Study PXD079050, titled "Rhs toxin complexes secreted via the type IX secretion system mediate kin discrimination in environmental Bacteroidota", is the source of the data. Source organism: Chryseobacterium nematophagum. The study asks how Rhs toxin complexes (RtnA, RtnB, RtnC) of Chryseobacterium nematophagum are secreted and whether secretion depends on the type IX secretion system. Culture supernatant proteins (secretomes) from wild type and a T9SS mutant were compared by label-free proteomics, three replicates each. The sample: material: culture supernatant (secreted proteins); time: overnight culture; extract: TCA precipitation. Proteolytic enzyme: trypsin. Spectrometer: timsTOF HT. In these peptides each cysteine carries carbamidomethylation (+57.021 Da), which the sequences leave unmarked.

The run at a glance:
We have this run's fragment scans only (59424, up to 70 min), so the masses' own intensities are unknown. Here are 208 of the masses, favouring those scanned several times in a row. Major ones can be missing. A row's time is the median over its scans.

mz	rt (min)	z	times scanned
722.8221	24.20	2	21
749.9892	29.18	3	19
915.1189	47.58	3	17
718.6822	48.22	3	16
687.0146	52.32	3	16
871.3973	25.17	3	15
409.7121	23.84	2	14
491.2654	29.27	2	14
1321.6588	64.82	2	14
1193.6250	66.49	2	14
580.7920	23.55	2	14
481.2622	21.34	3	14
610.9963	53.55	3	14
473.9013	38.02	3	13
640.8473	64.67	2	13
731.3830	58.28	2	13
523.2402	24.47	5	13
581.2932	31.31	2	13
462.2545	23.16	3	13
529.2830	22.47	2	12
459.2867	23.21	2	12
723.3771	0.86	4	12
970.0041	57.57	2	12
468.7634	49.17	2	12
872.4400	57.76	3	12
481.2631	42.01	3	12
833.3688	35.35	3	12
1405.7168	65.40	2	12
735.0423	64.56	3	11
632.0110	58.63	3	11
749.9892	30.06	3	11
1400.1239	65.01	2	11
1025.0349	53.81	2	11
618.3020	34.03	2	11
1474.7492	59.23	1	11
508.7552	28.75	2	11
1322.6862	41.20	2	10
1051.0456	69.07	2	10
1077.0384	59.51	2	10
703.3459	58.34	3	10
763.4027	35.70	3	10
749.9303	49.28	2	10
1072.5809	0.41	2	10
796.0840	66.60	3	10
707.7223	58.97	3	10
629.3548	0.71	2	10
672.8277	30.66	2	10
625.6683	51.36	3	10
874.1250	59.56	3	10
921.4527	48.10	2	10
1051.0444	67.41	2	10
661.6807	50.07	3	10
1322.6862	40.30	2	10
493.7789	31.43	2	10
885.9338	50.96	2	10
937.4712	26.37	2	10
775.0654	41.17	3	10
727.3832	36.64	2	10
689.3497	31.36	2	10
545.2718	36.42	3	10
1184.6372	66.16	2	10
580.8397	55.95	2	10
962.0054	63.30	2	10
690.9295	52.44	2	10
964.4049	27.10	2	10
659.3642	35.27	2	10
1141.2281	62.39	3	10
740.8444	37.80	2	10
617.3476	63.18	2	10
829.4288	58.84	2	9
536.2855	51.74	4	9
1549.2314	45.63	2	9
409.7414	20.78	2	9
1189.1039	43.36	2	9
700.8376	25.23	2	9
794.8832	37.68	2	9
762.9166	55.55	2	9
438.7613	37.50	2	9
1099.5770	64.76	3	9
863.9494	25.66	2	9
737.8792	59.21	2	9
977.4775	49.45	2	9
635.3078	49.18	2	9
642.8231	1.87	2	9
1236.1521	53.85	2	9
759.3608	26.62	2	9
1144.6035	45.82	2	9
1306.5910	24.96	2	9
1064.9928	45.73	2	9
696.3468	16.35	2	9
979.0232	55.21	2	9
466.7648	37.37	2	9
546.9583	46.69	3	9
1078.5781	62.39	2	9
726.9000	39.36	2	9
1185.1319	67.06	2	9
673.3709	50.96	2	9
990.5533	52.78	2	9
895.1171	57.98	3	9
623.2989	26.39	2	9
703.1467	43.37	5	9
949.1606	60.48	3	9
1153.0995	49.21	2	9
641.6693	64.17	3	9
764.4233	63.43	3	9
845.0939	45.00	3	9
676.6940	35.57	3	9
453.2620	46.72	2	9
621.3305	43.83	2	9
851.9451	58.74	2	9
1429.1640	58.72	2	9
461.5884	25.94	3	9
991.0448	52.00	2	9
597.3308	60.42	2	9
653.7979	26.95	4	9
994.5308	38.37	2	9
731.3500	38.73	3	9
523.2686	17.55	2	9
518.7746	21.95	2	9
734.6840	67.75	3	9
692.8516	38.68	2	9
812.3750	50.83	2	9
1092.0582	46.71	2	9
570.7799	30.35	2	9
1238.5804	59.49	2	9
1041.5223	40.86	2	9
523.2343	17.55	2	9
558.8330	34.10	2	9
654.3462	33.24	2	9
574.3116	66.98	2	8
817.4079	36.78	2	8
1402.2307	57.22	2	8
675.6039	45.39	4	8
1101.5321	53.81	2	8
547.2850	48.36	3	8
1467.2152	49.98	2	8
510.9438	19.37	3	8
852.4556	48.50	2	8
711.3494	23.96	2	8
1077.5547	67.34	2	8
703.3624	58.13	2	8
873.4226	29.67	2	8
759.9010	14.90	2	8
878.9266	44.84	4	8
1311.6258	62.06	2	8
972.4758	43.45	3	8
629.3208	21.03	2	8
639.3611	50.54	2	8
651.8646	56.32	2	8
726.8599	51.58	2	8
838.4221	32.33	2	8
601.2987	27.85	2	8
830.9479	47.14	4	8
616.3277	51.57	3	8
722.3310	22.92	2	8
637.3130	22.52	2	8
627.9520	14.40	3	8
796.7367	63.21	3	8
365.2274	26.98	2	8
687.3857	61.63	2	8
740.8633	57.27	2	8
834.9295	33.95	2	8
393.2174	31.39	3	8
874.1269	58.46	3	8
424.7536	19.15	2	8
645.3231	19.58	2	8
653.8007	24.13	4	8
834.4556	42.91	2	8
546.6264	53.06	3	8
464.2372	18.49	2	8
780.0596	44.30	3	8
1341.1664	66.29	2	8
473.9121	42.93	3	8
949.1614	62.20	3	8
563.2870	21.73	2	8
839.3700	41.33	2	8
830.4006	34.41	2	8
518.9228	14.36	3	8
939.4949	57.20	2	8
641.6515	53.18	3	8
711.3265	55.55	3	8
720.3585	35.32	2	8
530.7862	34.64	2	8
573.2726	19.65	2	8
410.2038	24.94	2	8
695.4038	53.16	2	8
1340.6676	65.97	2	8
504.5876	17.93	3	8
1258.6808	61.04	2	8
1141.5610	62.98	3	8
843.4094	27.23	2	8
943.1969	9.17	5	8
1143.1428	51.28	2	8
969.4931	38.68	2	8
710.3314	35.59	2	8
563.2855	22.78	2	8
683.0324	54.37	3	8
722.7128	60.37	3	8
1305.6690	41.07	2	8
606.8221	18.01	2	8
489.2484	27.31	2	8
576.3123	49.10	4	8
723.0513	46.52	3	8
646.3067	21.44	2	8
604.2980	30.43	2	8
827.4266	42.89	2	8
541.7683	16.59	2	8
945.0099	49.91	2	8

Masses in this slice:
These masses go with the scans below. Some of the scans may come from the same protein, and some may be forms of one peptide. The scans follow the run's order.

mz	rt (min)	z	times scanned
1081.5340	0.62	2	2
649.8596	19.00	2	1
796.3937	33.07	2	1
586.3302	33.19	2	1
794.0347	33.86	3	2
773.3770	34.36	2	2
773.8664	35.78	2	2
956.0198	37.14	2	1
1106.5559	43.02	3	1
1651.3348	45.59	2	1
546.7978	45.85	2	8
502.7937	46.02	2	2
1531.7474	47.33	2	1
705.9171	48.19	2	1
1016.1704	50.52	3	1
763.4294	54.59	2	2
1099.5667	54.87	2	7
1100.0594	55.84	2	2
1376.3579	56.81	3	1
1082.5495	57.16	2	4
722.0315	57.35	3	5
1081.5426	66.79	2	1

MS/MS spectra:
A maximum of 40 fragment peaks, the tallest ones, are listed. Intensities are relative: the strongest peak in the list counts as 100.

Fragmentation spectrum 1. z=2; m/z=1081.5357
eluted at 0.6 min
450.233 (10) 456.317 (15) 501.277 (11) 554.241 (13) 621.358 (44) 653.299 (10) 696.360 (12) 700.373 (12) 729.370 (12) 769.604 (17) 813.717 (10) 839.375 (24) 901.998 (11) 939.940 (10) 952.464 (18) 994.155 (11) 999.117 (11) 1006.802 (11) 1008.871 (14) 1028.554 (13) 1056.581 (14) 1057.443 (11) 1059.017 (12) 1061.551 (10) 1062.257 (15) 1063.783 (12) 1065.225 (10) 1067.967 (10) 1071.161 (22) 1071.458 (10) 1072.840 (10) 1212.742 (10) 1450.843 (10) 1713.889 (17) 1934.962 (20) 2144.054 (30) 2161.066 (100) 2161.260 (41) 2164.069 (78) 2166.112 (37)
Best match: DLGYFGWLQNAEFPLYTK - 0.90
From: 3'-5' exonuclease (D1632_06225, A0A3M7LB19)
Identified fragments:
450.233 (10)(unassigned) 456.317 (15)(unassigned) 501.277 (11)(unassigned) 554.241 (13)(unassigned) 621.358 (44)(y5) 653.299 (10)(b6) 696.360 (12)(unassigned) 700.373 (12)(unassigned) 729.370 (12)(unassigned) 769.604 (17)(unassigned) 813.717 (10)(unassigned) 839.375 (24)(b7) 901.998 (11)(unassigned) 939.940 (10)(unassigned) 952.464 (18)(b8) 994.155 (11)(unassigned) 999.117 (11)(unassigned) 1006.802 (11)(unassigned) 1008.871 (14)(unassigned) 1028.554 (13)(unassigned) 1056.581 (14)(unassigned) 1057.443 (11)(unassigned) 1059.017 (12)(unassigned) 1061.551 (10)(unassigned) 1062.257 (15)(unassigned) 1063.783 (12)(unassigned) 1065.225 (10)(unassigned) 1067.967 (10)(unassigned) 1071.161 (22)(unassigned) 1071.458 (10)(unassigned) 1072.840 (10)(unassigned) 1212.742 (10)(unassigned) 1450.843 (10)(unassigned) 1713.889 (17)(y14) 1934.962 (20)(unassigned) 2144.054 (30)(unassigned) 2161.066 (100)(unassigned) 2161.260 (41)(unassigned) 2164.069 (78)(unassigned) 2166.112 (37)(unassigned)

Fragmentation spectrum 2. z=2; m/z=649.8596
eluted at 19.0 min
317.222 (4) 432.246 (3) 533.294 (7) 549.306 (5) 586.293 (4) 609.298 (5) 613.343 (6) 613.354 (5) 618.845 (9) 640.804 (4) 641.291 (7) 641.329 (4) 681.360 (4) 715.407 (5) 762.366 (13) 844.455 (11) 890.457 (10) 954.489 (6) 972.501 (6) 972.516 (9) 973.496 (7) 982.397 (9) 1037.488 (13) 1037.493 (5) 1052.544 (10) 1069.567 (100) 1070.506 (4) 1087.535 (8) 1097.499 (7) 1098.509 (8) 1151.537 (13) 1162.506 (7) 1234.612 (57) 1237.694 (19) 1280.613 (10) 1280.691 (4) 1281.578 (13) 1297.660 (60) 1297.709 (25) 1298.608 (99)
Best match: TKPQEVNLNQK - 0.90
From: Copper resistance protein NlpE (D1632_14845, A0A3M7L7W1)
Identified fragments:
317.222 (4)(unassigned) 432.246 (3)(unassigned) 533.294 (7)(unassigned) 549.306 (5)(unassigned) 586.293 (4)(unassigned) 609.298 (5)(unassigned) 613.343 (6)(unassigned) 613.354 (5)(unassigned) 618.845 (9)(unassigned) 640.804 (4)(unassigned) 641.291 (7)(unassigned) 641.329 (4)(unassigned) 681.360 (4)(int. PQEVNL) 715.407 (5)(y6) 762.366 (13)(unassigned) 844.455 (11)(y7) 890.457 (10)(unassigned) 954.489 (6)(y8-H2O) 972.501 (6)(unassigned) 972.516 (9)(y8) 973.496 (7)(unassigned) 982.397 (9)(unassigned) 1037.488 (13)(unassigned) 1037.493 (5)(unassigned) 1052.544 (10)(y9-NH3) 1069.567 (100)(y9) 1070.506 (4)(unassigned) 1087.535 (8)(unassigned) 1097.499 (7)(unassigned) 1098.509 (8)(unassigned) 1151.537 (13)(unassigned) 1162.506 (7)(unassigned) 1234.612 (57)(unassigned) 1237.694 (19)(unassigned) 1280.613 (10)(unassigned) 1280.691 (4)(unassigned) 1281.578 (13)(unassigned) 1297.660 (60)(unassigned) 1297.709 (25)(unassigned) 1298.608 (99)(unassigned)
Likely co-fragmented peptide: FNM(ox)KNDTDLGK/2 at m/z 649.81, with y4 at 432.246, y5 at 533.294, y7 at 762.366, y8 at 890.457, b8 at 982.397, y9 at 1037.493, y10 at 1151.537

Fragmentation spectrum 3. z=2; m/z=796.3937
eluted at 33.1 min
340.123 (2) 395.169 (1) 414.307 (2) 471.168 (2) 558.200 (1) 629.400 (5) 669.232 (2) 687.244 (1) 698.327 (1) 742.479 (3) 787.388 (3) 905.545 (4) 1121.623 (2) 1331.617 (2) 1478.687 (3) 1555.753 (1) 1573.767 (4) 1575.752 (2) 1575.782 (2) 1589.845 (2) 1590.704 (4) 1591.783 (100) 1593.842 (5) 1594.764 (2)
Best match: IFGENHVPEFSSTK - 0.60
From: Beta-ketoacyl-[acyl-carrier-protein] synthase family protein (D1632_00750, A0A3M7LEK6), if the peptide is right
Identified fragments:
340.123 (2)(unassigned) 395.169 (1)(unassigned) 414.307 (2)(unassigned) 471.168 (2)(unassigned) 558.200 (1)(unassigned) 629.400 (5)(unassigned) 669.232 (2)(unassigned) 687.244 (1)(unassigned) 698.327 (1)(b6) 742.479 (3)(unassigned) 787.388 (3)(prec-H2O++) 905.545 (4)(unassigned) 1121.623 (2)(unassigned) 1331.617 (2)(y12) 1478.687 (3)(y13) 1555.753 (1)(unassigned) 1573.767 (4)(unassigned) 1575.752 (2)(unassigned) 1575.782 (2)(unassigned) 1589.845 (2)(unassigned) 1590.704 (4)(unassigned) 1591.783 (100)(prec) 1593.842 (5)(unassigned) 1594.764 (2)(unassigned)

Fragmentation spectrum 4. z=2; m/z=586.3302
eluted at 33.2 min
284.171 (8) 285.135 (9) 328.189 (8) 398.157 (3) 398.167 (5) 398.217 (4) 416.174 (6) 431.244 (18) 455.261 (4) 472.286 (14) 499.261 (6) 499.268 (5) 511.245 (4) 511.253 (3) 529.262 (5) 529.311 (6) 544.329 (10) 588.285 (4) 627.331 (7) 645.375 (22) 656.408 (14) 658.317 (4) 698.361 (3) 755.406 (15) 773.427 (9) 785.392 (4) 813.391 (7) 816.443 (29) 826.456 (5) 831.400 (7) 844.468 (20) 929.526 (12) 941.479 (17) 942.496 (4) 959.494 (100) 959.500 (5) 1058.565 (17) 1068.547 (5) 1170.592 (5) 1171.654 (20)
Best match: LVDAQTIFHK - 0.99
From: 3'-5' exonuclease (D1632_06225, A0A3M7LB19)
Identified fragments:
284.171 (8)(y2) 285.135 (9)(int. FH) 328.189 (8)(b3) 398.157 (3)(unassigned) 398.167 (5)(unassigned) 398.217 (4)(int. IFH) 416.174 (6)(unassigned) 431.244 (18)(y3) 455.261 (4)(unassigned) 472.286 (14)(unassigned) 499.261 (6)(unassigned) 499.268 (5)(int. TIFH) 511.245 (4)(unassigned) 511.253 (3)(unassigned) 529.262 (5)(unassigned) 529.311 (6)(unassigned) 544.329 (10)(y4) 588.285 (4)(unassigned) 627.331 (7)(unassigned) 645.375 (22)(y5) 656.408 (14)(unassigned) 658.317 (4)(unassigned) 698.361 (3)(unassigned) 755.406 (15)(y6-H2O) 773.427 (9)(y6) 785.392 (4)(unassigned) 813.391 (7)(unassigned) 816.443 (29)(unassigned) 826.456 (5)(y7-H2O) 831.400 (7)(unassigned) 844.468 (20)(y7) 929.526 (12)(unassigned) 941.479 (17)(y8-H2O) 942.496 (4)(unassigned) 959.494 (100)(y8) 959.500 (5)(unassigned) 1058.565 (17)(y9) 1068.547 (5)(unassigned) 1170.592 (5)(unassigned) 1171.654 (20)(prec)

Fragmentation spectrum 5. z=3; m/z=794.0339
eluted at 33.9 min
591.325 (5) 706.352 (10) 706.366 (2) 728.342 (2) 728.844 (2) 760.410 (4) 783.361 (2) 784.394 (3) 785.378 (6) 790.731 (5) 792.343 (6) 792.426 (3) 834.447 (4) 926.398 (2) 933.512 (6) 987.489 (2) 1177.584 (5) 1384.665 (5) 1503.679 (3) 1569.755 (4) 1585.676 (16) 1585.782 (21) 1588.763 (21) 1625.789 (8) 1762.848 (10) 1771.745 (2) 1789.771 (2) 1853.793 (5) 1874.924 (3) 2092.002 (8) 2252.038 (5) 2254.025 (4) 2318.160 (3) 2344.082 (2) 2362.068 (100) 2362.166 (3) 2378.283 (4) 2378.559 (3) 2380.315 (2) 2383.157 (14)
Best match: QCSEIHGIYDEDVKDAPTFR - 0.99
From: 3'-5' exonuclease (D1632_06225, A0A3M7LB19)
Identified fragments:
591.325 (5)(y5) 706.352 (10)(y6) 706.366 (2)(unassigned) 728.342 (2)(y12++) 728.844 (2)(y12++ 13C) 760.410 (4)(unassigned) 783.361 (2)(unassigned) 784.394 (3)(unassigned) 785.378 (6)(unassigned) 790.731 (5)(unassigned) 792.343 (6)(unassigned) 792.426 (3)(unassigned) 834.447 (4)(y7) 926.398 (2)(unassigned) 933.512 (6)(y8) 987.489 (2)(unassigned) 1177.584 (5)(y10) 1384.665 (5)(unassigned) 1503.679 (3)(unassigned) 1569.755 (4)(unassigned) 1585.676 (16)(unassigned) 1585.782 (21)(unassigned) 1588.763 (21)(unassigned) 1625.789 (8)(y14) 1762.848 (10)(y15) 1771.745 (2)(b15-H2O) 1789.771 (2)(b15) 1853.793 (5)(unassigned) 1874.924 (3)(unassigned) 2092.002 (8)(y18) 2252.038 (5)(y19) 2254.025 (4)(unassigned) 2318.160 (3)(unassigned) 2344.082 (2)(unassigned) 2362.068 (100)(unassigned) 2362.166 (3)(unassigned) 2378.283 (4)(unassigned) 2378.559 (3)(unassigned) 2380.315 (2)(unassigned) 2383.157 (14)(unassigned)

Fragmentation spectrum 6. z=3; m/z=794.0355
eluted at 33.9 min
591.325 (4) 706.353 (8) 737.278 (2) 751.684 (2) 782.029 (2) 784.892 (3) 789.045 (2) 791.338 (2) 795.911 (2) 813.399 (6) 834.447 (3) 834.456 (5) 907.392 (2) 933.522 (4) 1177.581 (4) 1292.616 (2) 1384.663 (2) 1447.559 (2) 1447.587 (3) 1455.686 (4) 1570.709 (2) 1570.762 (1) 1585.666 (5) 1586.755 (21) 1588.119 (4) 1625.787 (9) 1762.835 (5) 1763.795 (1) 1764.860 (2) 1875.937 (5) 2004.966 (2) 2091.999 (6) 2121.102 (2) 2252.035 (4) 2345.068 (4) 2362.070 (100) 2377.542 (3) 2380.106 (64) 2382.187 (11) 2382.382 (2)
Same precursor as scan 5 and at about the same time. Recurring here: that scan's y6, y7, y8, y10, y14, y15, y18 and y19.
Best match: QCSEIHGIYDEDVKDAPTFR - 0.99
From: 3'-5' exonuclease (D1632_06225, A0A3M7LB19)
Identified fragments:
591.325 (4)(y5) 706.353 (8)(y6) 737.278 (2)(unassigned) 751.684 (2)(unassigned) 782.029 (2)(unassigned) 784.892 (3)(y13++) 789.045 (2)(unassigned) 791.338 (2)(unassigned) 795.911 (2)(unassigned) 813.399 (6)(y14++) 834.447 (3)(y7) 834.456 (5)(unassigned) 907.392 (2)(unassigned) 933.522 (4)(y8) 1177.581 (4)(y10) 1292.616 (2)(y11) 1384.663 (2)(unassigned) 1447.559 (2)(unassigned) 1447.587 (3)(b12) 1455.686 (4)(y12) 1570.709 (2)(unassigned) 1570.762 (1)(unassigned) 1585.666 (5)(unassigned) 1586.755 (21)(unassigned) 1588.119 (4)(unassigned) 1625.787 (9)(y14) 1762.835 (5)(y15) 1763.795 (1)(unassigned) 1764.860 (2)(unassigned) 1875.937 (5)(y16) 2004.966 (2)(y17) 2091.999 (6)(y18) 2121.102 (2)(unassigned) 2252.035 (4)(y19) 2345.068 (4)(unassigned) 2362.070 (100)(unassigned) 2377.542 (3)(unassigned) 2380.106 (64)(prec) 2382.187 (11)(unassigned) 2382.382 (2)(unassigned)

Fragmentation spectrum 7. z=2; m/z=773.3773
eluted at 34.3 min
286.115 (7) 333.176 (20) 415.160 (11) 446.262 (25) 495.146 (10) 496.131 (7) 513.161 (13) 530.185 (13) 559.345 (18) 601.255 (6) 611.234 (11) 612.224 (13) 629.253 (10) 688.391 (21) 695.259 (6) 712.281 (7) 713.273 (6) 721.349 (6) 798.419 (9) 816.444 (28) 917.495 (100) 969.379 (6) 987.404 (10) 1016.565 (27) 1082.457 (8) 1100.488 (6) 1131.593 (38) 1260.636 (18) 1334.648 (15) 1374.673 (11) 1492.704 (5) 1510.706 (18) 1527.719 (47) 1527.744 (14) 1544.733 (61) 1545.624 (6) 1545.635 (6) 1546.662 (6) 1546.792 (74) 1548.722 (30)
Best match: NGNEDVTQEIIDAK - 0.99
From: Uncharacterized protein (D1632_06175, A0A3M7LB10)
Identified fragments:
286.115 (7)(b3) 333.176 (20)(y3) 415.160 (11)(b4) 446.262 (25)(y4) 495.146 (10)(unassigned) 496.131 (7)(unassigned) 513.161 (13)(b5-NH3) 530.185 (13)(b5) 559.345 (18)(y5) 601.255 (6)(a6) 611.234 (11)(unassigned) 612.224 (13)(b6-NH3) 629.253 (10)(b6) 688.391 (21)(y6) 695.259 (6)(unassigned) 712.281 (7)(unassigned) 713.273 (6)(b7-NH3) 721.349 (6)(unassigned) 798.419 (9)(unassigned) 816.444 (28)(y7) 917.495 (100)(y8) 969.379 (6)(unassigned) 987.404 (10)(b9) 1016.565 (27)(y9) 1082.457 (8)(unassigned) 1100.488 (6)(b10) 1131.593 (38)(y10) 1260.636 (18)(y11) 1334.648 (15)(unassigned) 1374.673 (11)(y12) 1492.704 (5)(unassigned) 1510.706 (18)(unassigned) 1527.719 (47)(unassigned) 1527.744 (14)(unassigned) 1544.733 (61)(unassigned) 1545.624 (6)(unassigned) 1545.635 (6)(unassigned) 1546.662 (6)(unassigned) 1546.792 (74)(unassigned) 1548.722 (30)(unassigned)

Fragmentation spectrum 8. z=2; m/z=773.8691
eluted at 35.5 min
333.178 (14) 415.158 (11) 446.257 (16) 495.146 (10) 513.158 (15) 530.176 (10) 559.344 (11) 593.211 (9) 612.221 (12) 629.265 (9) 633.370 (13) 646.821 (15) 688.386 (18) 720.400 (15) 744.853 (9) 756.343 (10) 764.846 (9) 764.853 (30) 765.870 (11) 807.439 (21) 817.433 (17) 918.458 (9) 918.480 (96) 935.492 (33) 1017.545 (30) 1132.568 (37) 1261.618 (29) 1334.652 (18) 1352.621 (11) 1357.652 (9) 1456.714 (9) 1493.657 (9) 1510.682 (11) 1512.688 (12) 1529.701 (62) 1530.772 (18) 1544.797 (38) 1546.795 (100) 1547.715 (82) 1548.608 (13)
Against scan 7, this peptide measures about 0.98 Da heavier. The peaks in common include scan 7's b4, b5, y3, y4, y5 and y6. Shifted by that mass: that scan's y7 to 817.433, y8 to 918.480, y9 to 1017.545, y10 to 1132.568, y11 to 1261.618.
Best match: NGNEDVTQ(deam)EIIDAK - 0.99
From: Uncharacterized protein (D1632_06175, A0A3M7LB10)
Identified fragments:
333.178 (14)(y3) 415.158 (11)(b4) 446.257 (16)(y4) 495.146 (10)(unassigned) 513.158 (15)(b5-NH3) 530.176 (10)(b5) 559.344 (11)(y5) 593.211 (9)(unassigned) 612.221 (12)(b6-NH3) 629.265 (9)(unassigned) 633.370 (13)(unassigned) 646.821 (15)(unassigned) 688.386 (18)(y6) 720.400 (15)(unassigned) 744.853 (9)(unassigned) 756.343 (10)(unassigned) 764.846 (9)(unassigned) 764.853 (30)(prec-H2O++) 765.870 (11)(unassigned) 807.439 (21)(unassigned) 817.433 (17)(y7) 918.458 (9)(unassigned) 918.480 (96)(y8) 935.492 (33)(unassigned) 1017.545 (30)(y9) 1132.568 (37)(y10) 1261.618 (29)(y11) 1334.652 (18)(unassigned) 1352.621 (11)(unassigned) 1357.652 (9)(y12-H2O) 1456.714 (9)(unassigned) 1493.657 (9)(unassigned) 1510.682 (11)(unassigned) 1512.688 (12)(unassigned) 1529.701 (62)(unassigned) 1530.772 (18)(unassigned) 1544.797 (38)(unassigned) 1546.795 (100)(unassigned) 1547.715 (82)(unassigned) 1548.608 (13)(unassigned)

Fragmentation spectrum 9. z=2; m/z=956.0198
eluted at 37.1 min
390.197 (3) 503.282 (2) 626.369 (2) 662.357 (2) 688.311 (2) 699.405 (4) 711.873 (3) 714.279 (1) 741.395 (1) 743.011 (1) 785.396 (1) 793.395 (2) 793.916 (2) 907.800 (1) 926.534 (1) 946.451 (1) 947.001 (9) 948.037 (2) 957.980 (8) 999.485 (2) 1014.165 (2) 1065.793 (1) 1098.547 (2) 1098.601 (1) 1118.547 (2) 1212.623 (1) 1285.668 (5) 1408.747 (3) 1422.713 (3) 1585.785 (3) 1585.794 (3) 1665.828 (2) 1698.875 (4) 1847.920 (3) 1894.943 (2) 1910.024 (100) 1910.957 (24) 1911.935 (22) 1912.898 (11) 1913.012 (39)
Best match: IVIYHTEEINPVINEK - 0.99
From: Uroporphyrinogen-III synthase (D1632_02850, A0A3M7LDV9)
Identified fragments:
390.197 (3)(y3) 503.282 (2)(y4) 626.369 (2)(b5) 662.357 (2)(unassigned) 688.311 (2)(unassigned) 699.405 (4)(y6) 711.873 (3)(y12++) 714.279 (1)(unassigned) 741.395 (1)(unassigned) 743.011 (1)(unassigned) 785.396 (1)(unassigned) 793.395 (2)(y13++) 793.916 (2)(unassigned) 907.800 (1)(unassigned) 926.534 (1)(y8) 946.451 (1)(unassigned) 947.001 (9)(prec-H2O++) 948.037 (2)(unassigned) 957.980 (8)(unassigned) 999.485 (2)(unassigned) 1014.165 (2)(unassigned) 1065.793 (1)(unassigned) 1098.547 (2)(unassigned) 1098.601 (1)(b9) 1118.547 (2)(unassigned) 1212.623 (1)(b10) 1285.668 (5)(y11) 1408.747 (3)(b12) 1422.713 (3)(y12) 1585.785 (3)(y13) 1585.794 (3)(unassigned) 1665.828 (2)(unassigned) 1698.875 (4)(y14) 1847.920 (3)(unassigned) 1894.943 (2)(unassigned) 1910.024 (100)(unassigned) 1910.957 (24)(unassigned) 1911.935 (22)(unassigned) 1912.898 (11)(unassigned) 1913.012 (39)(unassigned)

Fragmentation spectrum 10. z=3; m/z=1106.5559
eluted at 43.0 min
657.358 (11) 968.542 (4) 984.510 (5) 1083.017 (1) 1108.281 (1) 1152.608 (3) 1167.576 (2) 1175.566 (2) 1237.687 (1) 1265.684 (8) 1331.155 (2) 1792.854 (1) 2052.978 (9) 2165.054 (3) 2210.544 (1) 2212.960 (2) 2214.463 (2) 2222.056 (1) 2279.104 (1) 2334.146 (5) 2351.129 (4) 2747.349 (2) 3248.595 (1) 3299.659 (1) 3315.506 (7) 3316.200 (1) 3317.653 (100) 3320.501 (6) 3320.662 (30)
Best match: VRDISPGSTAPAIPYNYSM(ox)GAGGAPTIPLQDGK - 0.90
From: Uncharacterized protein (D1632_06175, A0A3M7LB10)
Identified fragments:
657.358 (11)(y6) 968.542 (4)(y9) 984.510 (5)(b10) 1083.017 (1)(b21++) 1108.281 (1)(unassigned) 1152.608 (3)(b12) 1167.576 (2)(y23++) 1175.566 (2)(b24++) 1237.687 (1)(a13) 1265.684 (8)(b13) 1331.155 (2)(b27++) 1792.854 (1)(y18) 2052.978 (9)(y20) 2165.054 (3)(b21) 2210.544 (1)(unassigned) 2212.960 (2)(unassigned) 2214.463 (2)(unassigned) 2222.056 (1)(b22) 2279.104 (1)(b23) 2334.146 (5)(y23) 2351.129 (4)(unassigned) 2747.349 (2)(y28) 3248.595 (1)(unassigned) 3299.659 (1)(unassigned) 3315.506 (7)(unassigned) 3316.200 (1)(unassigned) 3317.653 (100)(prec) 3320.501 (6)(unassigned) 3320.662 (30)(unassigned)

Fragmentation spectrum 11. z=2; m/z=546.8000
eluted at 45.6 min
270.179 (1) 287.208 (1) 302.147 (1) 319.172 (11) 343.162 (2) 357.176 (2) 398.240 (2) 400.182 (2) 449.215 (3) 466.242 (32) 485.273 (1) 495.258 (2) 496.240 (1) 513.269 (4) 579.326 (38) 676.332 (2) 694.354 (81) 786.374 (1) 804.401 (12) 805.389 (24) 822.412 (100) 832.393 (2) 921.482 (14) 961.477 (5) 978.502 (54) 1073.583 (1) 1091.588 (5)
Best match: no confident match

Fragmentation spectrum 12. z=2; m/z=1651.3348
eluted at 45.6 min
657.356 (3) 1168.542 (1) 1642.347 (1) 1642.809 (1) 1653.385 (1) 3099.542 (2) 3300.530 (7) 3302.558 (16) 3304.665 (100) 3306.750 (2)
Best match: VRDISPGSTAPAIPYNYSMGAGGAPTIPLQDGK - 0.60
From: Uncharacterized protein (D1632_06175, A0A3M7LB10), if the peptide is right
Identified fragments:
657.356 (3)(y6) 1168.542 (1)(unassigned) 1642.347 (1)(prec-H2O++) 1642.809 (1)(prec-NH3++) 1653.385 (1)(unassigned) 3099.542 (2)(unassigned) 3300.530 (7)(unassigned) 3302.558 (16)(unassigned) 3304.665 (100)(unassigned) 3306.750 (2)(unassigned)

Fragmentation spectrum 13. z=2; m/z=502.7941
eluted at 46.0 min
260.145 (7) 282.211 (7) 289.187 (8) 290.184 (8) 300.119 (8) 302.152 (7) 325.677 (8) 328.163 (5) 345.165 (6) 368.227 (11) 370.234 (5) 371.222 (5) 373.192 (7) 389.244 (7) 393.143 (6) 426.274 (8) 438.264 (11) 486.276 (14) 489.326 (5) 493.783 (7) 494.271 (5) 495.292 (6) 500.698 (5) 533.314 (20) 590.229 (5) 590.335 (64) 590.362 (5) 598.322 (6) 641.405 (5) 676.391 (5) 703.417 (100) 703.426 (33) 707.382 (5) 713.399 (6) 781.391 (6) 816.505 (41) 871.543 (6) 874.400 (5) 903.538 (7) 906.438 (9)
Best match: TSLLGMIAAK - 0.99
From: Beta-ketoacyl-[acyl-carrier-protein] synthase family protein (D1632_00750, A0A3M7LEK6)
Identified fragments:
260.145 (7)(unassigned) 282.211 (7)(unassigned) 289.187 (8)(y3) 290.184 (8)(unassigned) 300.119 (8)(unassigned) 302.152 (7)(int. LGM) 325.677 (8)(unassigned) 328.163 (5)(unassigned) 345.165 (6)(unassigned) 368.227 (11)(unassigned) 370.234 (5)(unassigned) 371.222 (5)(unassigned) 373.192 (7)(int. GMIA) 389.244 (7)(unassigned) 393.143 (6)(unassigned) 426.274 (8)(unassigned) 438.264 (11)(unassigned) 486.276 (14)(unassigned) 489.326 (5)(unassigned) 493.783 (7)(unassigned) 494.271 (5)(unassigned) 495.292 (6)(unassigned) 500.698 (5)(unassigned) 533.314 (20)(y5) 590.229 (5)(unassigned) 590.335 (64)(y6) 590.362 (5)(unassigned) 598.322 (6)(unassigned) 641.405 (5)(unassigned) 676.391 (5)(unassigned) 703.417 (100)(y7) 703.426 (33)(unassigned) 707.382 (5)(unassigned) 713.399 (6)(unassigned) 781.391 (6)(unassigned) 816.505 (41)(y8) 871.543 (6)(unassigned) 874.400 (5)(unassigned) 903.538 (7)(y9) 906.438 (9)(unassigned)

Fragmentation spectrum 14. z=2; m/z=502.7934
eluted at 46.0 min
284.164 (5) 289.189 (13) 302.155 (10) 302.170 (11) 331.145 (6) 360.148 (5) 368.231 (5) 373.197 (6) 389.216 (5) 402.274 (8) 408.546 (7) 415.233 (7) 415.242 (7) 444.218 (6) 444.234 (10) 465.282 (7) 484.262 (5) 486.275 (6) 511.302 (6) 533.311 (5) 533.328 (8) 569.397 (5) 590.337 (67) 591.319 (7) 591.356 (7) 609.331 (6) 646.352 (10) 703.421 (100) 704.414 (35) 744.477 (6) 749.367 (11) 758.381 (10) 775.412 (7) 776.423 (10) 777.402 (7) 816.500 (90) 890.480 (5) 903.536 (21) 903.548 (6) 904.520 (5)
The same precursor as scan 13 and at about the same time. Recurring here: scan 13's y3, y5, y6, y7, y8 and y9.
Best match: TSLLGMIAAK - 0.99
From: Beta-ketoacyl-[acyl-carrier-protein] synthase family protein (D1632_00750, A0A3M7LEK6)
Identified fragments:
284.164 (5)(b3-H2O) 289.189 (13)(y3) 302.155 (10)(int. LGM) 302.170 (11)(b3) 331.145 (6)(unassigned) 360.148 (5)(unassigned) 368.231 (5)(unassigned) 373.197 (6)(unassigned) 389.216 (5)(unassigned) 402.274 (8)(y4) 408.546 (7)(unassigned) 415.233 (7)(unassigned) 415.242 (7)(int. LLGM) 444.218 (6)(unassigned) 444.234 (10)(unassigned) 465.282 (7)(unassigned) 484.262 (5)(unassigned) 486.275 (6)(unassigned) 511.302 (6)(unassigned) 533.311 (5)(y5) 533.328 (8)(unassigned) 569.397 (5)(unassigned) 590.337 (67)(y6) 591.319 (7)(unassigned) 591.356 (7)(unassigned) 609.331 (6)(unassigned) 646.352 (10)(unassigned) 703.421 (100)(y7) 704.414 (35)(unassigned) 744.477 (6)(unassigned) 749.367 (11)(unassigned) 758.381 (10)(unassigned) 775.412 (7)(unassigned) 776.423 (10)(unassigned) 777.402 (7)(unassigned) 816.500 (90)(y8) 890.480 (5)(unassigned) 903.536 (21)(y9) 903.548 (6)(unassigned) 904.520 (5)(unassigned)

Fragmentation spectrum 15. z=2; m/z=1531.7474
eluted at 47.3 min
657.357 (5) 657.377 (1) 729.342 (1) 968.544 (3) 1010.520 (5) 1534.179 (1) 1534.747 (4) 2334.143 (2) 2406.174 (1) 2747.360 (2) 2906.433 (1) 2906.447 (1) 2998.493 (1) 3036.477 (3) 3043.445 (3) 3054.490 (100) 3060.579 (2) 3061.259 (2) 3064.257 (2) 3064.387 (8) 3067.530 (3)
Compared with scan 10, this peptide measures about 255.17 Da lighter. Recurring here: that scan's y6, y9, y23 and y28. Shifted by that mass: that scan's b10 to 729.342 (b8 here), b13 to 1010.520 (b11 here).
Best match: DISPGSTAPAIPYNYSM(ox)GAGGAPTIPLQDGK - 0.60
From: Uncharacterized protein (D1632_06175, A0A3M7LB10), if the peptide is right
Identified fragments:
657.357 (5)(y6) 657.377 (1)(unassigned) 729.342 (1)(b8) 968.544 (3)(y9) 1010.520 (5)(b11) 1534.179 (1)(unassigned) 1534.747 (4)(unassigned) 2334.143 (2)(y23) 2406.174 (1)(unassigned) 2747.360 (2)(y28) 2906.433 (1)(unassigned) 2906.447 (1)(unassigned) 2998.493 (1)(unassigned) 3036.477 (3)(unassigned) 3043.445 (3)(unassigned) 3054.490 (100)(unassigned) 3060.579 (2)(unassigned) 3061.259 (2)(unassigned) 3064.257 (2)(unassigned) 3064.387 (8)(unassigned) 3067.530 (3)(unassigned)

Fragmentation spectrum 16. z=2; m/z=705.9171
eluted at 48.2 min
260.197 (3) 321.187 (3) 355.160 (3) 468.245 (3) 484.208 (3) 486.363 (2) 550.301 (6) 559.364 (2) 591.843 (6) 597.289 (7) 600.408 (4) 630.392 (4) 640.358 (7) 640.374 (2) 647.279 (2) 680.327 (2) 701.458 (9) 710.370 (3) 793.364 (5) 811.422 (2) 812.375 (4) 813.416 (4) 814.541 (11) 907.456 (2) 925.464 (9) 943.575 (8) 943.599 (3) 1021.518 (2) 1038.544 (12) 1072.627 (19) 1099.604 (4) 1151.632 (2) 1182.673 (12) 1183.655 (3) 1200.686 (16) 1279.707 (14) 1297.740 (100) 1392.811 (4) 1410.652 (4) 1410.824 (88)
Best match: LPQEELTNIILK - 0.99
From: Uncharacterized protein (D1632_06175, A0A3M7LB10)
Identified fragments:
260.197 (3)(y2) 321.187 (3)(unassigned) 355.160 (3)(int. PQE) 468.245 (3)(b4) 484.208 (3)(int. PQEE) 486.363 (2)(y4) 550.301 (6)(unassigned) 559.364 (2)(unassigned) 591.843 (6)(y10-H2O++) 597.289 (7)(b5) 600.408 (4)(y5) 630.392 (4)(unassigned) 640.358 (7)(unassigned) 640.374 (2)(y11-H2O++) 647.279 (2)(unassigned) 680.327 (2)(unassigned) 701.458 (9)(y6) 710.370 (3)(b6) 793.364 (5)(unassigned) 811.422 (2)(b7) 812.375 (4)(unassigned) 813.416 (4)(unassigned) 814.541 (11)(y7) 907.456 (2)(b8-H2O) 925.464 (9)(b8) 943.575 (8)(y8) 943.599 (3)(unassigned) 1021.518 (2)(b9-NH3) 1038.544 (12)(b9) 1072.627 (19)(y9) 1099.604 (4)(unassigned) 1151.632 (2)(b10) 1182.673 (12)(y10-H2O) 1183.655 (3)(y10-NH3) 1200.686 (16)(y10) 1279.707 (14)(unassigned) 1297.740 (100)(y11) 1392.811 (4)(unassigned) 1410.652 (4)(unassigned) 1410.824 (88)(prec)

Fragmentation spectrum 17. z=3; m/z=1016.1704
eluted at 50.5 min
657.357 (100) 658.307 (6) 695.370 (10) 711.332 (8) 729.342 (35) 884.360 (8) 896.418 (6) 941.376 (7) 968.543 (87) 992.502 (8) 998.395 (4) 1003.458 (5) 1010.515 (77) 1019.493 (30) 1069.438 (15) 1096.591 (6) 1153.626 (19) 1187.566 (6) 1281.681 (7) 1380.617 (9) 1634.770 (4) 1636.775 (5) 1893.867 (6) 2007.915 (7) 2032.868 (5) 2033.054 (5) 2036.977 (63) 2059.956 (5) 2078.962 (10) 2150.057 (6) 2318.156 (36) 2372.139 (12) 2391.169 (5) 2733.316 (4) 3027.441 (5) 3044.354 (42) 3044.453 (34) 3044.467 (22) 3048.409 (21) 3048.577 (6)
Relative to scan 10, this peptide measures about 271.16 Da lighter. Shared peaks include scan 10's y6 and y9. Moved by the same mass: scan 10's b21 to 1893.867 (b19 here), b23 to 2007.915 (b21 here).
Best match: DISPGSTAPAIPYNYSMGAGGAPTIPLQDGK - 0.90
From: Uncharacterized protein (D1632_06175, A0A3M7LB10)
Identified fragments:
657.357 (100)(y6) 658.307 (6)(b7) 695.370 (10)(unassigned) 711.332 (8)(b8-H2O) 729.342 (35)(b8) 884.360 (8)(unassigned) 896.418 (6)(unassigned) 941.376 (7)(unassigned) 968.543 (87)(y9) 992.502 (8)(b11-H2O) 998.395 (4)(unassigned) 1003.458 (5)(unassigned) 1010.515 (77)(b11) 1019.493 (30)(unassigned) 1069.438 (15)(unassigned) 1096.591 (6)(y11) 1153.626 (19)(y12) 1187.566 (6)(unassigned) 1281.681 (7)(y14) 1380.617 (9)(unassigned) 1634.770 (4)(b16) 1636.775 (5)(unassigned) 1893.867 (6)(b19) 2007.915 (7)(b21) 2032.868 (5)(unassigned) 2033.054 (5)(unassigned) 2036.977 (63)(y20) 2059.956 (5)(unassigned) 2078.962 (10)(b22) 2150.057 (6)(y21) 2318.156 (36)(y23) 2372.139 (12)(b25-H2O) 2391.169 (5)(unassigned) 2733.316 (4)(unassigned) 3027.441 (5)(unassigned) 3044.354 (42)(unassigned) 3044.453 (34)(unassigned) 3044.467 (22)(unassigned) 3048.409 (21)(unassigned) 3048.577 (6)(unassigned)

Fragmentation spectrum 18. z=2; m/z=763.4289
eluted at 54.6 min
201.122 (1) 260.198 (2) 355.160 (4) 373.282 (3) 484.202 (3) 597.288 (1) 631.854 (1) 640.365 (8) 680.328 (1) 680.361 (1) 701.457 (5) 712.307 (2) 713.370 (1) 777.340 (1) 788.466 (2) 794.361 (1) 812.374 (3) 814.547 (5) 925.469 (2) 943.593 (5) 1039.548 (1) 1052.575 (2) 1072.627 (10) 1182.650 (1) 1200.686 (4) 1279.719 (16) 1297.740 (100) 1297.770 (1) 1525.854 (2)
Compared with scan 16, the neutral mass is about 115.02 Da heavier. Shared peaks include scan 16's y2, y6, y7, y8, y9, y10 and y11.
Best match: DLPQEELTNIILK - 0.99
From: Uncharacterized protein (D1632_06175, A0A3M7LB10)
Identified fragments:
201.122 (1)(a2) 260.198 (2)(y2) 355.160 (4)(int. PQE) 373.282 (3)(y3) 484.202 (3)(int. PQEE) 597.288 (1)(int. PQEEL) 631.854 (1)(unassigned) 640.365 (8)(y11-H2O++) 680.328 (1)(unassigned) 680.361 (1)(unassigned) 701.457 (5)(y6) 712.307 (2)(unassigned) 713.370 (1)(unassigned) 777.340 (1)(unassigned) 788.466 (2)(unassigned) 794.361 (1)(unassigned) 812.374 (3)(unassigned) 814.547 (5)(y7) 925.469 (2)(unassigned) 943.593 (5)(y8) 1039.548 (1)(unassigned) 1052.575 (2)(unassigned) 1072.627 (10)(y9) 1182.650 (1)(unassigned) 1200.686 (4)(y10) 1279.719 (16)(y11-H2O) 1297.740 (100)(y11) 1297.770 (1)(unassigned) 1525.854 (2)(prec)

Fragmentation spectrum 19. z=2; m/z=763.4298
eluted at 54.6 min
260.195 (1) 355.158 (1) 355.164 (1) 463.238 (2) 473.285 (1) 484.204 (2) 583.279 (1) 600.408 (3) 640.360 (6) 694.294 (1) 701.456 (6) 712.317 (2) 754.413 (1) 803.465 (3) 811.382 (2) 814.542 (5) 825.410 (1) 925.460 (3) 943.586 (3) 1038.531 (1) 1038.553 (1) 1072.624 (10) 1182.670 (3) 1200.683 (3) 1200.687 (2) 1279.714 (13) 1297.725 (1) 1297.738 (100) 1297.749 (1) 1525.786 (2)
Same precursor as scan 18 and at about the same time. Shared peaks include that scan's y2, y6, y7, y8, y9, y10 and y11.
Best match: DLPQEELTNIILK - 0.99
From: Uncharacterized protein (D1632_06175, A0A3M7LB10)
Identified fragments:
260.195 (1)(y2) 355.158 (1)(unassigned) 355.164 (1)(int. PQE) 463.238 (2)(unassigned) 473.285 (1)(unassigned) 484.204 (2)(int. PQEE) 583.279 (1)(b5) 600.408 (3)(y5) 640.360 (6)(y11-H2O++) 694.294 (1)(unassigned) 701.456 (6)(y6) 712.317 (2)(b6) 754.413 (1)(unassigned) 803.465 (3)(unassigned) 811.382 (2)(unassigned) 814.542 (5)(y7) 825.410 (1)(unassigned) 925.460 (3)(unassigned) 943.586 (3)(y8) 1038.531 (1)(unassigned) 1038.553 (1)(unassigned) 1072.624 (10)(y9) 1182.670 (3)(y10-H2O) 1200.683 (3)(y10) 1200.687 (2)(unassigned) 1279.714 (13)(y11-H2O) 1297.725 (1)(unassigned) 1297.738 (100)(y11) 1297.749 (1)(unassigned) 1525.786 (2)(unassigned)

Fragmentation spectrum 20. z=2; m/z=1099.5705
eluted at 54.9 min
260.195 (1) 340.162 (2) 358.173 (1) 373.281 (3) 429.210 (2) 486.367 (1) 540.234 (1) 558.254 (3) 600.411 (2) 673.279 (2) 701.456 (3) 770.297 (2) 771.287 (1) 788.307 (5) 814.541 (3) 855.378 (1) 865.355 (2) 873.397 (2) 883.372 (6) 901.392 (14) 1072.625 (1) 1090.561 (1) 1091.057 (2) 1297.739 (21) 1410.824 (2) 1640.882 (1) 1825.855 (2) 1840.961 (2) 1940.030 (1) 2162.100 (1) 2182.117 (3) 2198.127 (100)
Compared with scan 19, this peptide measures about 672.28 Da heavier. The peaks in common include that scan's y2, y5, y6, y7, y9 and y11.
Best match: NGSVAEDDLPQEELTNIILK - 0.99
From: Uncharacterized protein (D1632_06175, A0A3M7LB10)
Identified fragments:
260.195 (1)(y2) 340.162 (2)(b4-H2O) 358.173 (1)(b4) 373.281 (3)(y3) 429.210 (2)(b5) 486.367 (1)(y4) 540.234 (1)(unassigned) 558.254 (3)(b6) 600.411 (2)(y5) 673.279 (2)(b7) 701.456 (3)(y6) 770.297 (2)(b8-H2O) 771.287 (1)(b8-NH3) 788.307 (5)(b8) 814.541 (3)(y7) 855.378 (1)(unassigned) 865.355 (2)(unassigned) 873.397 (2)(a9) 883.372 (6)(unassigned) 901.392 (14)(b9) 1072.625 (1)(y9) 1090.561 (1)(prec-H2O++) 1091.057 (2)(prec-NH3++) 1297.739 (21)(y11) 1410.824 (2)(y12) 1640.882 (1)(y14) 1825.855 (2)(b17) 1840.961 (2)(y16) 1940.030 (1)(y17) 2162.100 (1)(unassigned) 2182.117 (3)(unassigned) 2198.127 (100)(prec)

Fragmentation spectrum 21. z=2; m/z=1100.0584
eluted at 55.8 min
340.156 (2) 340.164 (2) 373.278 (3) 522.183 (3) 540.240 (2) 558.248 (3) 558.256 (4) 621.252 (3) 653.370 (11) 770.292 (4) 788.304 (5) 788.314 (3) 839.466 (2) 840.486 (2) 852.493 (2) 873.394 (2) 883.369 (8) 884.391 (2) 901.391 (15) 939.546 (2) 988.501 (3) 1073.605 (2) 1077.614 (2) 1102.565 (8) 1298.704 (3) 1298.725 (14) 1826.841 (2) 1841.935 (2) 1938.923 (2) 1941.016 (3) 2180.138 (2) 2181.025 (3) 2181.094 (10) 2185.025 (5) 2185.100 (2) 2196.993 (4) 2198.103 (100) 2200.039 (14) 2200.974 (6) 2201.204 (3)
Against scan 20, the neutral mass is about 0.98 Da heavier. The peaks in common include scan 20's b6, b8, b9 and y3. Moved by the same mass: scan 20's b17 to 1826.841, y9 to 1073.605, y11 to 1298.725, y16 to 1841.935, y17 to 1941.016.
Best match: NGSVAEDDLPQEELTN(deam)IILK - 0.75; alternatively NGSVAEDDLPQ(deam)EELTNIILK - 0.05
From: Uncharacterized protein (D1632_06175, A0A3M7LB10), if the peptide is right
Identified fragments (top candidate):
340.156 (2)(unassigned) 340.164 (2)(b4-H2O) 373.278 (3)(y3) 522.183 (3)(unassigned) 540.240 (2)(b6-H2O) 558.248 (3)(b6) 558.256 (4)(unassigned) 621.252 (3)(unassigned) 653.370 (11)(unassigned) 770.292 (4)(b8-H2O) 788.304 (5)(b8) 788.314 (3)(unassigned) 839.466 (2)(unassigned) 840.486 (2)(unassigned) 852.493 (2)(unassigned) 873.394 (2)(a9) 883.369 (8)(b9-H2O) 884.391 (2)(unassigned) 901.391 (15)(b9) 939.546 (2)(unassigned) 988.501 (3)(unassigned) 1073.605 (2)(y9) 1077.614 (2)(unassigned) 1102.565 (8)(unassigned) 1298.704 (3)(unassigned) 1298.725 (14)(y11) 1826.841 (2)(b17) 1841.935 (2)(y16) 1938.923 (2)(unassigned) 1941.016 (3)(y17) 2180.138 (2)(unassigned) 2181.025 (3)(unassigned) 2181.094 (10)(unassigned) 2185.025 (5)(unassigned) 2185.100 (2)(unassigned) 2196.993 (4)(unassigned) 2198.103 (100)(unassigned) 2200.039 (14)(unassigned) 2200.974 (6)(unassigned) 2201.204 (3)(unassigned)

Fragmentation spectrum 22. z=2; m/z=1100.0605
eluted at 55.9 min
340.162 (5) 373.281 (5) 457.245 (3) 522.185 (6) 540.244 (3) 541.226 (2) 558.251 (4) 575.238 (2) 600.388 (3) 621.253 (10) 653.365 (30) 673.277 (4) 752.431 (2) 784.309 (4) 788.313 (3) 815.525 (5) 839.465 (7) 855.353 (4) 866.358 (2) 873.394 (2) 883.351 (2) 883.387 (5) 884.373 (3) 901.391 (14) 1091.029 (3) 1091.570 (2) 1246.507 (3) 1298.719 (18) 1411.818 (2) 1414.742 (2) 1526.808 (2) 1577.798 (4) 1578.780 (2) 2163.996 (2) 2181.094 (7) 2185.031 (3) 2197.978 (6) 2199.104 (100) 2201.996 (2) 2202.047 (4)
Relative to scan 20, this peptide measures about 0.98 Da heavier. Shared peaks include scan 20's b6, b7, b8, b9 and y3. Moved by the same mass: that scan's y7 to 815.525, y11 to 1298.719, y12 to 1411.818.
Best match: NGSVAEDDLPQEELTN(deam)IILK - 0.80
From: Uncharacterized protein (D1632_06175, A0A3M7LB10), if the peptide is right
Identified fragments:
340.162 (5)(b4-H2O) 373.281 (5)(y3) 457.245 (3)(unassigned) 522.185 (6)(unassigned) 540.244 (3)(b6-H2O) 541.226 (2)(b6-NH3) 558.251 (4)(b6) 575.238 (2)(unassigned) 600.388 (3)(unassigned) 621.253 (10)(unassigned) 653.365 (30)(unassigned) 673.277 (4)(b7) 752.431 (2)(unassigned) 784.309 (4)(unassigned) 788.313 (3)(b8) 815.525 (5)(y7) 839.465 (7)(unassigned) 855.353 (4)(unassigned) 866.358 (2)(unassigned) 873.394 (2)(a9) 883.351 (2)(unassigned) 883.387 (5)(b9-H2O) 884.373 (3)(b9-NH3) 901.391 (14)(b9) 1091.029 (3)(unassigned) 1091.570 (2)(unassigned) 1246.507 (3)(unassigned) 1298.719 (18)(y11) 1411.818 (2)(y12) 1414.742 (2)(unassigned) 1526.808 (2)(unassigned) 1577.798 (4)(unassigned) 1578.780 (2)(unassigned) 2163.996 (2)(unassigned) 2181.094 (7)(unassigned) 2185.031 (3)(unassigned) 2197.978 (6)(unassigned) 2199.104 (100)(prec) 2201.996 (2)(unassigned) 2202.047 (4)(unassigned)

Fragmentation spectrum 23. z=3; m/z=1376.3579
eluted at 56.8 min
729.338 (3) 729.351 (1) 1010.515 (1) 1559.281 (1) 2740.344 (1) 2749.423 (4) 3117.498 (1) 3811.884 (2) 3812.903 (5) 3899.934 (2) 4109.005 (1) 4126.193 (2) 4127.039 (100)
Compared with scan 17, this peptide measures about 1080.56 Da heavier. Recurring here: scan 17's b8 and b11. Moved by the same mass: that scan's y20 to 3117.498 (y29 here).
Best match: DISPGSTAPAIPYNYSMGAGGAPTIPLQDGKTYEVIAEFK - 0.60
From: Uncharacterized protein (D1632_06175, A0A3M7LB10), if the peptide is right
Identified fragments:
729.338 (3)(b8) 729.351 (1)(unassigned) 1010.515 (1)(b11) 1559.281 (1)(y29++) 2740.344 (1)(unassigned) 2749.423 (4)(unassigned) 3117.498 (1)(y29) 3811.884 (2)(y37) 3812.903 (5)(y37 13C) 3899.934 (2)(unassigned) 4109.005 (1)(unassigned) 4126.193 (2)(unassigned) 4127.039 (100)(prec)

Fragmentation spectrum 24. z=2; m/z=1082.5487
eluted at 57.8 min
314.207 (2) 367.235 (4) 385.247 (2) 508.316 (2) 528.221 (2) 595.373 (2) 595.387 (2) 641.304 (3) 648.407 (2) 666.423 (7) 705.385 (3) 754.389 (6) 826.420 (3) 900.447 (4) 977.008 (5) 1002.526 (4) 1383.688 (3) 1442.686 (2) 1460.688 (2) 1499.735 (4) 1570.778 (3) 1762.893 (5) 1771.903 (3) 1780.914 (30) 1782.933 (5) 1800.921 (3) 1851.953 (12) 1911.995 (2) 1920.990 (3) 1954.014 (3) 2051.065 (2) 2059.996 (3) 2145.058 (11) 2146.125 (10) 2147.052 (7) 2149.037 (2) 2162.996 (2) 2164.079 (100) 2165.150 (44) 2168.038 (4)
Best match: NEHFLIFNFPNSDISLTR - 0.90
From: Uncharacterized protein (D1632_06175, A0A3M7LB10)
Identified fragments:
314.207 (2)(unassigned) 367.235 (4)(unassigned) 385.247 (2)(unassigned) 508.316 (2)(unassigned) 528.221 (2)(b4) 595.373 (2)(unassigned) 595.387 (2)(unassigned) 641.304 (3)(b5) 648.407 (2)(unassigned) 666.423 (7)(unassigned) 705.385 (3)(unassigned) 754.389 (6)(b6) 826.420 (3)(unassigned) 900.447 (4)(unassigned) 977.008 (5)(unassigned) 1002.526 (4)(y9) 1383.688 (3)(unassigned) 1442.686 (2)(b12-H2O) 1460.688 (2)(b12) 1499.735 (4)(unassigned) 1570.778 (3)(unassigned) 1762.893 (5)(unassigned) 1771.903 (3)(unassigned) 1780.914 (30)(unassigned) 1782.933 (5)(unassigned) 1800.921 (3)(unassigned) 1851.953 (12)(unassigned) 1911.995 (2)(unassigned) 1920.990 (3)(y16) 1954.014 (3)(unassigned) 2051.065 (2)(unassigned) 2059.996 (3)(unassigned) 2145.058 (11)(unassigned) 2146.125 (10)(unassigned) 2147.052 (7)(unassigned) 2149.037 (2)(unassigned) 2162.996 (2)(unassigned) 2164.079 (100)(prec) 2165.150 (44)(unassigned) 2168.038 (4)(unassigned)

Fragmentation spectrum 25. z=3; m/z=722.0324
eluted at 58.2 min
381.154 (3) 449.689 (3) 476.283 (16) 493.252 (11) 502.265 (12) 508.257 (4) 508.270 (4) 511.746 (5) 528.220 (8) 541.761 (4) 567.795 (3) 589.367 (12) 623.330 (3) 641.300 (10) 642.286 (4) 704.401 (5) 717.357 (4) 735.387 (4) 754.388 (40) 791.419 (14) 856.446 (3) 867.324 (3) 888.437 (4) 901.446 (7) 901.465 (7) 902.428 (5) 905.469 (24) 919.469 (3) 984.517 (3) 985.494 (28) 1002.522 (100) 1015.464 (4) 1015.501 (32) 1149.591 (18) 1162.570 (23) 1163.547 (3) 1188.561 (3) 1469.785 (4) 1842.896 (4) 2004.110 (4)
Same neutral mass as scan 24, at another charge and at about the same time. Shared peaks include scan 24's b4, b5, b6 and y9.
Best match: NEHFLIFNFPNSDISLTR - 0.99
From: Uncharacterized protein (D1632_06175, A0A3M7LB10)
Identified fragments:
381.154 (3)(b3) 449.689 (3)(unassigned) 476.283 (16)(y4) 493.252 (11)(y9-NH3++) 502.265 (12)(unassigned) 508.257 (4)(b8++) 508.270 (4)(unassigned) 511.746 (5)(unassigned) 528.220 (8)(b4) 541.761 (4)(unassigned) 567.795 (3)(unassigned) 589.367 (12)(y5) 623.330 (3)(unassigned) 641.300 (10)(b5) 642.286 (4)(unassigned) 704.401 (5)(y6) 717.357 (4)(unassigned) 735.387 (4)(unassigned) 754.388 (40)(b6) 791.419 (14)(y7) 856.446 (3)(unassigned) 867.324 (3)(unassigned) 888.437 (4)(unassigned) 901.446 (7)(unassigned) 901.465 (7)(b7) 902.428 (5)(unassigned) 905.469 (24)(y8) 919.469 (3)(unassigned) 984.517 (3)(y9-H2O) 985.494 (28)(y9-NH3) 1002.522 (100)(y9) 1015.464 (4)(unassigned) 1015.501 (32)(b8) 1149.591 (18)(y10) 1162.570 (23)(b9) 1163.547 (3)(unassigned) 1188.561 (3)(unassigned) 1469.785 (4)(unassigned) 1842.896 (4)(unassigned) 2004.110 (4)(unassigned)

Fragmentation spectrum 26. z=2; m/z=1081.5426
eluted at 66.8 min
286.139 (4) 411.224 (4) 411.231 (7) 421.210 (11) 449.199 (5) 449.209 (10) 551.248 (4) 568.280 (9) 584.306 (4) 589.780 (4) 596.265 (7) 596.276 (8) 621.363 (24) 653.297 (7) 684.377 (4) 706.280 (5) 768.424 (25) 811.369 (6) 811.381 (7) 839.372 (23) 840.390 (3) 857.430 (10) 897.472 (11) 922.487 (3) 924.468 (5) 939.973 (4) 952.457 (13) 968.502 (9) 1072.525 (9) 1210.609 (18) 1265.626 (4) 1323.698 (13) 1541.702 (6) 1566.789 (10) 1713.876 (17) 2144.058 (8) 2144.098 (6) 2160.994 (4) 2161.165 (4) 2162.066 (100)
The same precursor as scan 1, but 66 min later. Recurring here: scan 1's b6, b7, b8, y5 and y14.
Best match: DLGYFGWLQNAEFPLYTK - 0.99
From: 3'-5' exonuclease (D1632_06225, A0A3M7LB19)
Identified fragments:
286.139 (4)(b3) 411.224 (4)(y3) 411.231 (7)(unassigned) 421.210 (11)(a4) 449.199 (5)(b4) 449.209 (10)(unassigned) 551.248 (4)(unassigned) 568.280 (9)(a5) 584.306 (4)(unassigned) 589.780 (4)(unassigned) 596.265 (7)(unassigned) 596.276 (8)(b5) 621.363 (24)(y5) 653.297 (7)(b6) 684.377 (4)(unassigned) 706.280 (5)(unassigned) 768.424 (25)(y6) 811.369 (6)(unassigned) 811.381 (7)(a7) 839.372 (23)(b7) 840.390 (3)(unassigned) 857.430 (10)(y14++) 897.472 (11)(y7) 922.487 (3)(unassigned) 924.468 (5)(unassigned) 939.973 (4)(unassigned) 952.457 (13)(b8) 968.502 (9)(y8) 1072.525 (9)(prec-H2O++) 1210.609 (18)(y10) 1265.626 (4)(unassigned) 1323.698 (13)(y11) 1541.702 (6)(b13) 1566.789 (10)(y13) 1713.876 (17)(y14) 2144.058 (8)(unassigned) 2144.098 (6)(unassigned) 2160.994 (4)(unassigned) 2161.165 (4)(unassigned) 2162.066 (100)(prec)

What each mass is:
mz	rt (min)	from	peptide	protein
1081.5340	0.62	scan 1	DLGYFGWLQNAEFPLYTK	3'-5' exonuclease (A0A3M7LB19)
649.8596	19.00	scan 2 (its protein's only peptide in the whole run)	TKPQEVNLNQK	Copper resistance protein NlpE (A0A3M7L7W1) (rests on one peptide)
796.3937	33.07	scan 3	IFGENHVPEFSSTK (uncertain)	Beta-ketoacyl-[acyl-carrier-protein] synthase family protein (A0A3M7LEK6), if the peptide is right
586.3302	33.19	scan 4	LVDAQTIFHK	3'-5' exonuclease (A0A3M7LB19)
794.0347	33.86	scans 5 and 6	QCSEIHGIYDEDVKDAPTFR	3'-5' exonuclease (A0A3M7LB19)
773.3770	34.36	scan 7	NGNEDVTQEIIDAK	Uncharacterized protein (A0A3M7LB10)
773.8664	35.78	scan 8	NGNEDVTQ(deam)EIIDAK	Uncharacterized protein (A0A3M7LB10)
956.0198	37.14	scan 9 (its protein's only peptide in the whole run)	IVIYHTEEINPVINEK	Uroporphyrinogen-III synthase (A0A3M7LDV9) (rests on one peptide)
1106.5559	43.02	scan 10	VRDISPGSTAPAIPYNYSM(ox)GAGGAPTIPLQDGK	Uncharacterized protein (A0A3M7LB10)
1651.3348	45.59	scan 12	VRDISPGSTAPAIPYNYSMGAGGAPTIPLQDGK (uncertain)	Uncharacterized protein (A0A3M7LB10), if the peptide is right
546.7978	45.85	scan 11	unlabelled	-
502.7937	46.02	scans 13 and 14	TSLLGMIAAK	Beta-ketoacyl-[acyl-carrier-protein] synthase family protein (A0A3M7LEK6)
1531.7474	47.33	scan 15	DISPGSTAPAIPYNYSM(ox)GAGGAPTIPLQDGK (uncertain)	Uncharacterized protein (A0A3M7LB10), if the peptide is right
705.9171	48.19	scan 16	LPQEELTNIILK	Uncharacterized protein (A0A3M7LB10)
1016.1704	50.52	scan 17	DISPGSTAPAIPYNYSMGAGGAPTIPLQDGK	Uncharacterized protein (A0A3M7LB10)
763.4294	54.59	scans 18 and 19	DLPQEELTNIILK	Uncharacterized protein (A0A3M7LB10)
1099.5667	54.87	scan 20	NGSVAEDDLPQEELTNIILK	Uncharacterized protein (A0A3M7LB10)
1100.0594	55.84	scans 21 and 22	NGSVAEDDLPQEELTN(deam)IILK (uncertain)	Uncharacterized protein (A0A3M7LB10), if the peptide is right
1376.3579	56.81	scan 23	DISPGSTAPAIPYNYSMGAGGAPTIPLQDGKTYEVIAEFK (uncertain)	Uncharacterized protein (A0A3M7LB10), if the peptide is right
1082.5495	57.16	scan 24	NEHFLIFNFPNSDISLTR	Uncharacterized protein (A0A3M7LB10)
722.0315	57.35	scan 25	NEHFLIFNFPNSDISLTR	Uncharacterized protein (A0A3M7LB10)
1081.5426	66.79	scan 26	DLGYFGWLQNAEFPLYTK	3'-5' exonuclease (A0A3M7LB19)

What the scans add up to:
- Scans 1, 4, 5, 6 and 26: 3 peptides of 3'-5' exonuclease (D1632_06225, A0A3M7LB19). These scans cover residues 56-75, 121-130 and 225-242 of its 257 residues.
- Scans 7, 8, 10, 16, 17, 18, 19, 20, 24 and 25: 7 peptides of Uncharacterized protein (D1632_06175, A0A3M7LB10). These scans cover residues 28-80 and 90-121 of its 198 residues. Scans 12, 15, 21, 22 and 23 may belong here too.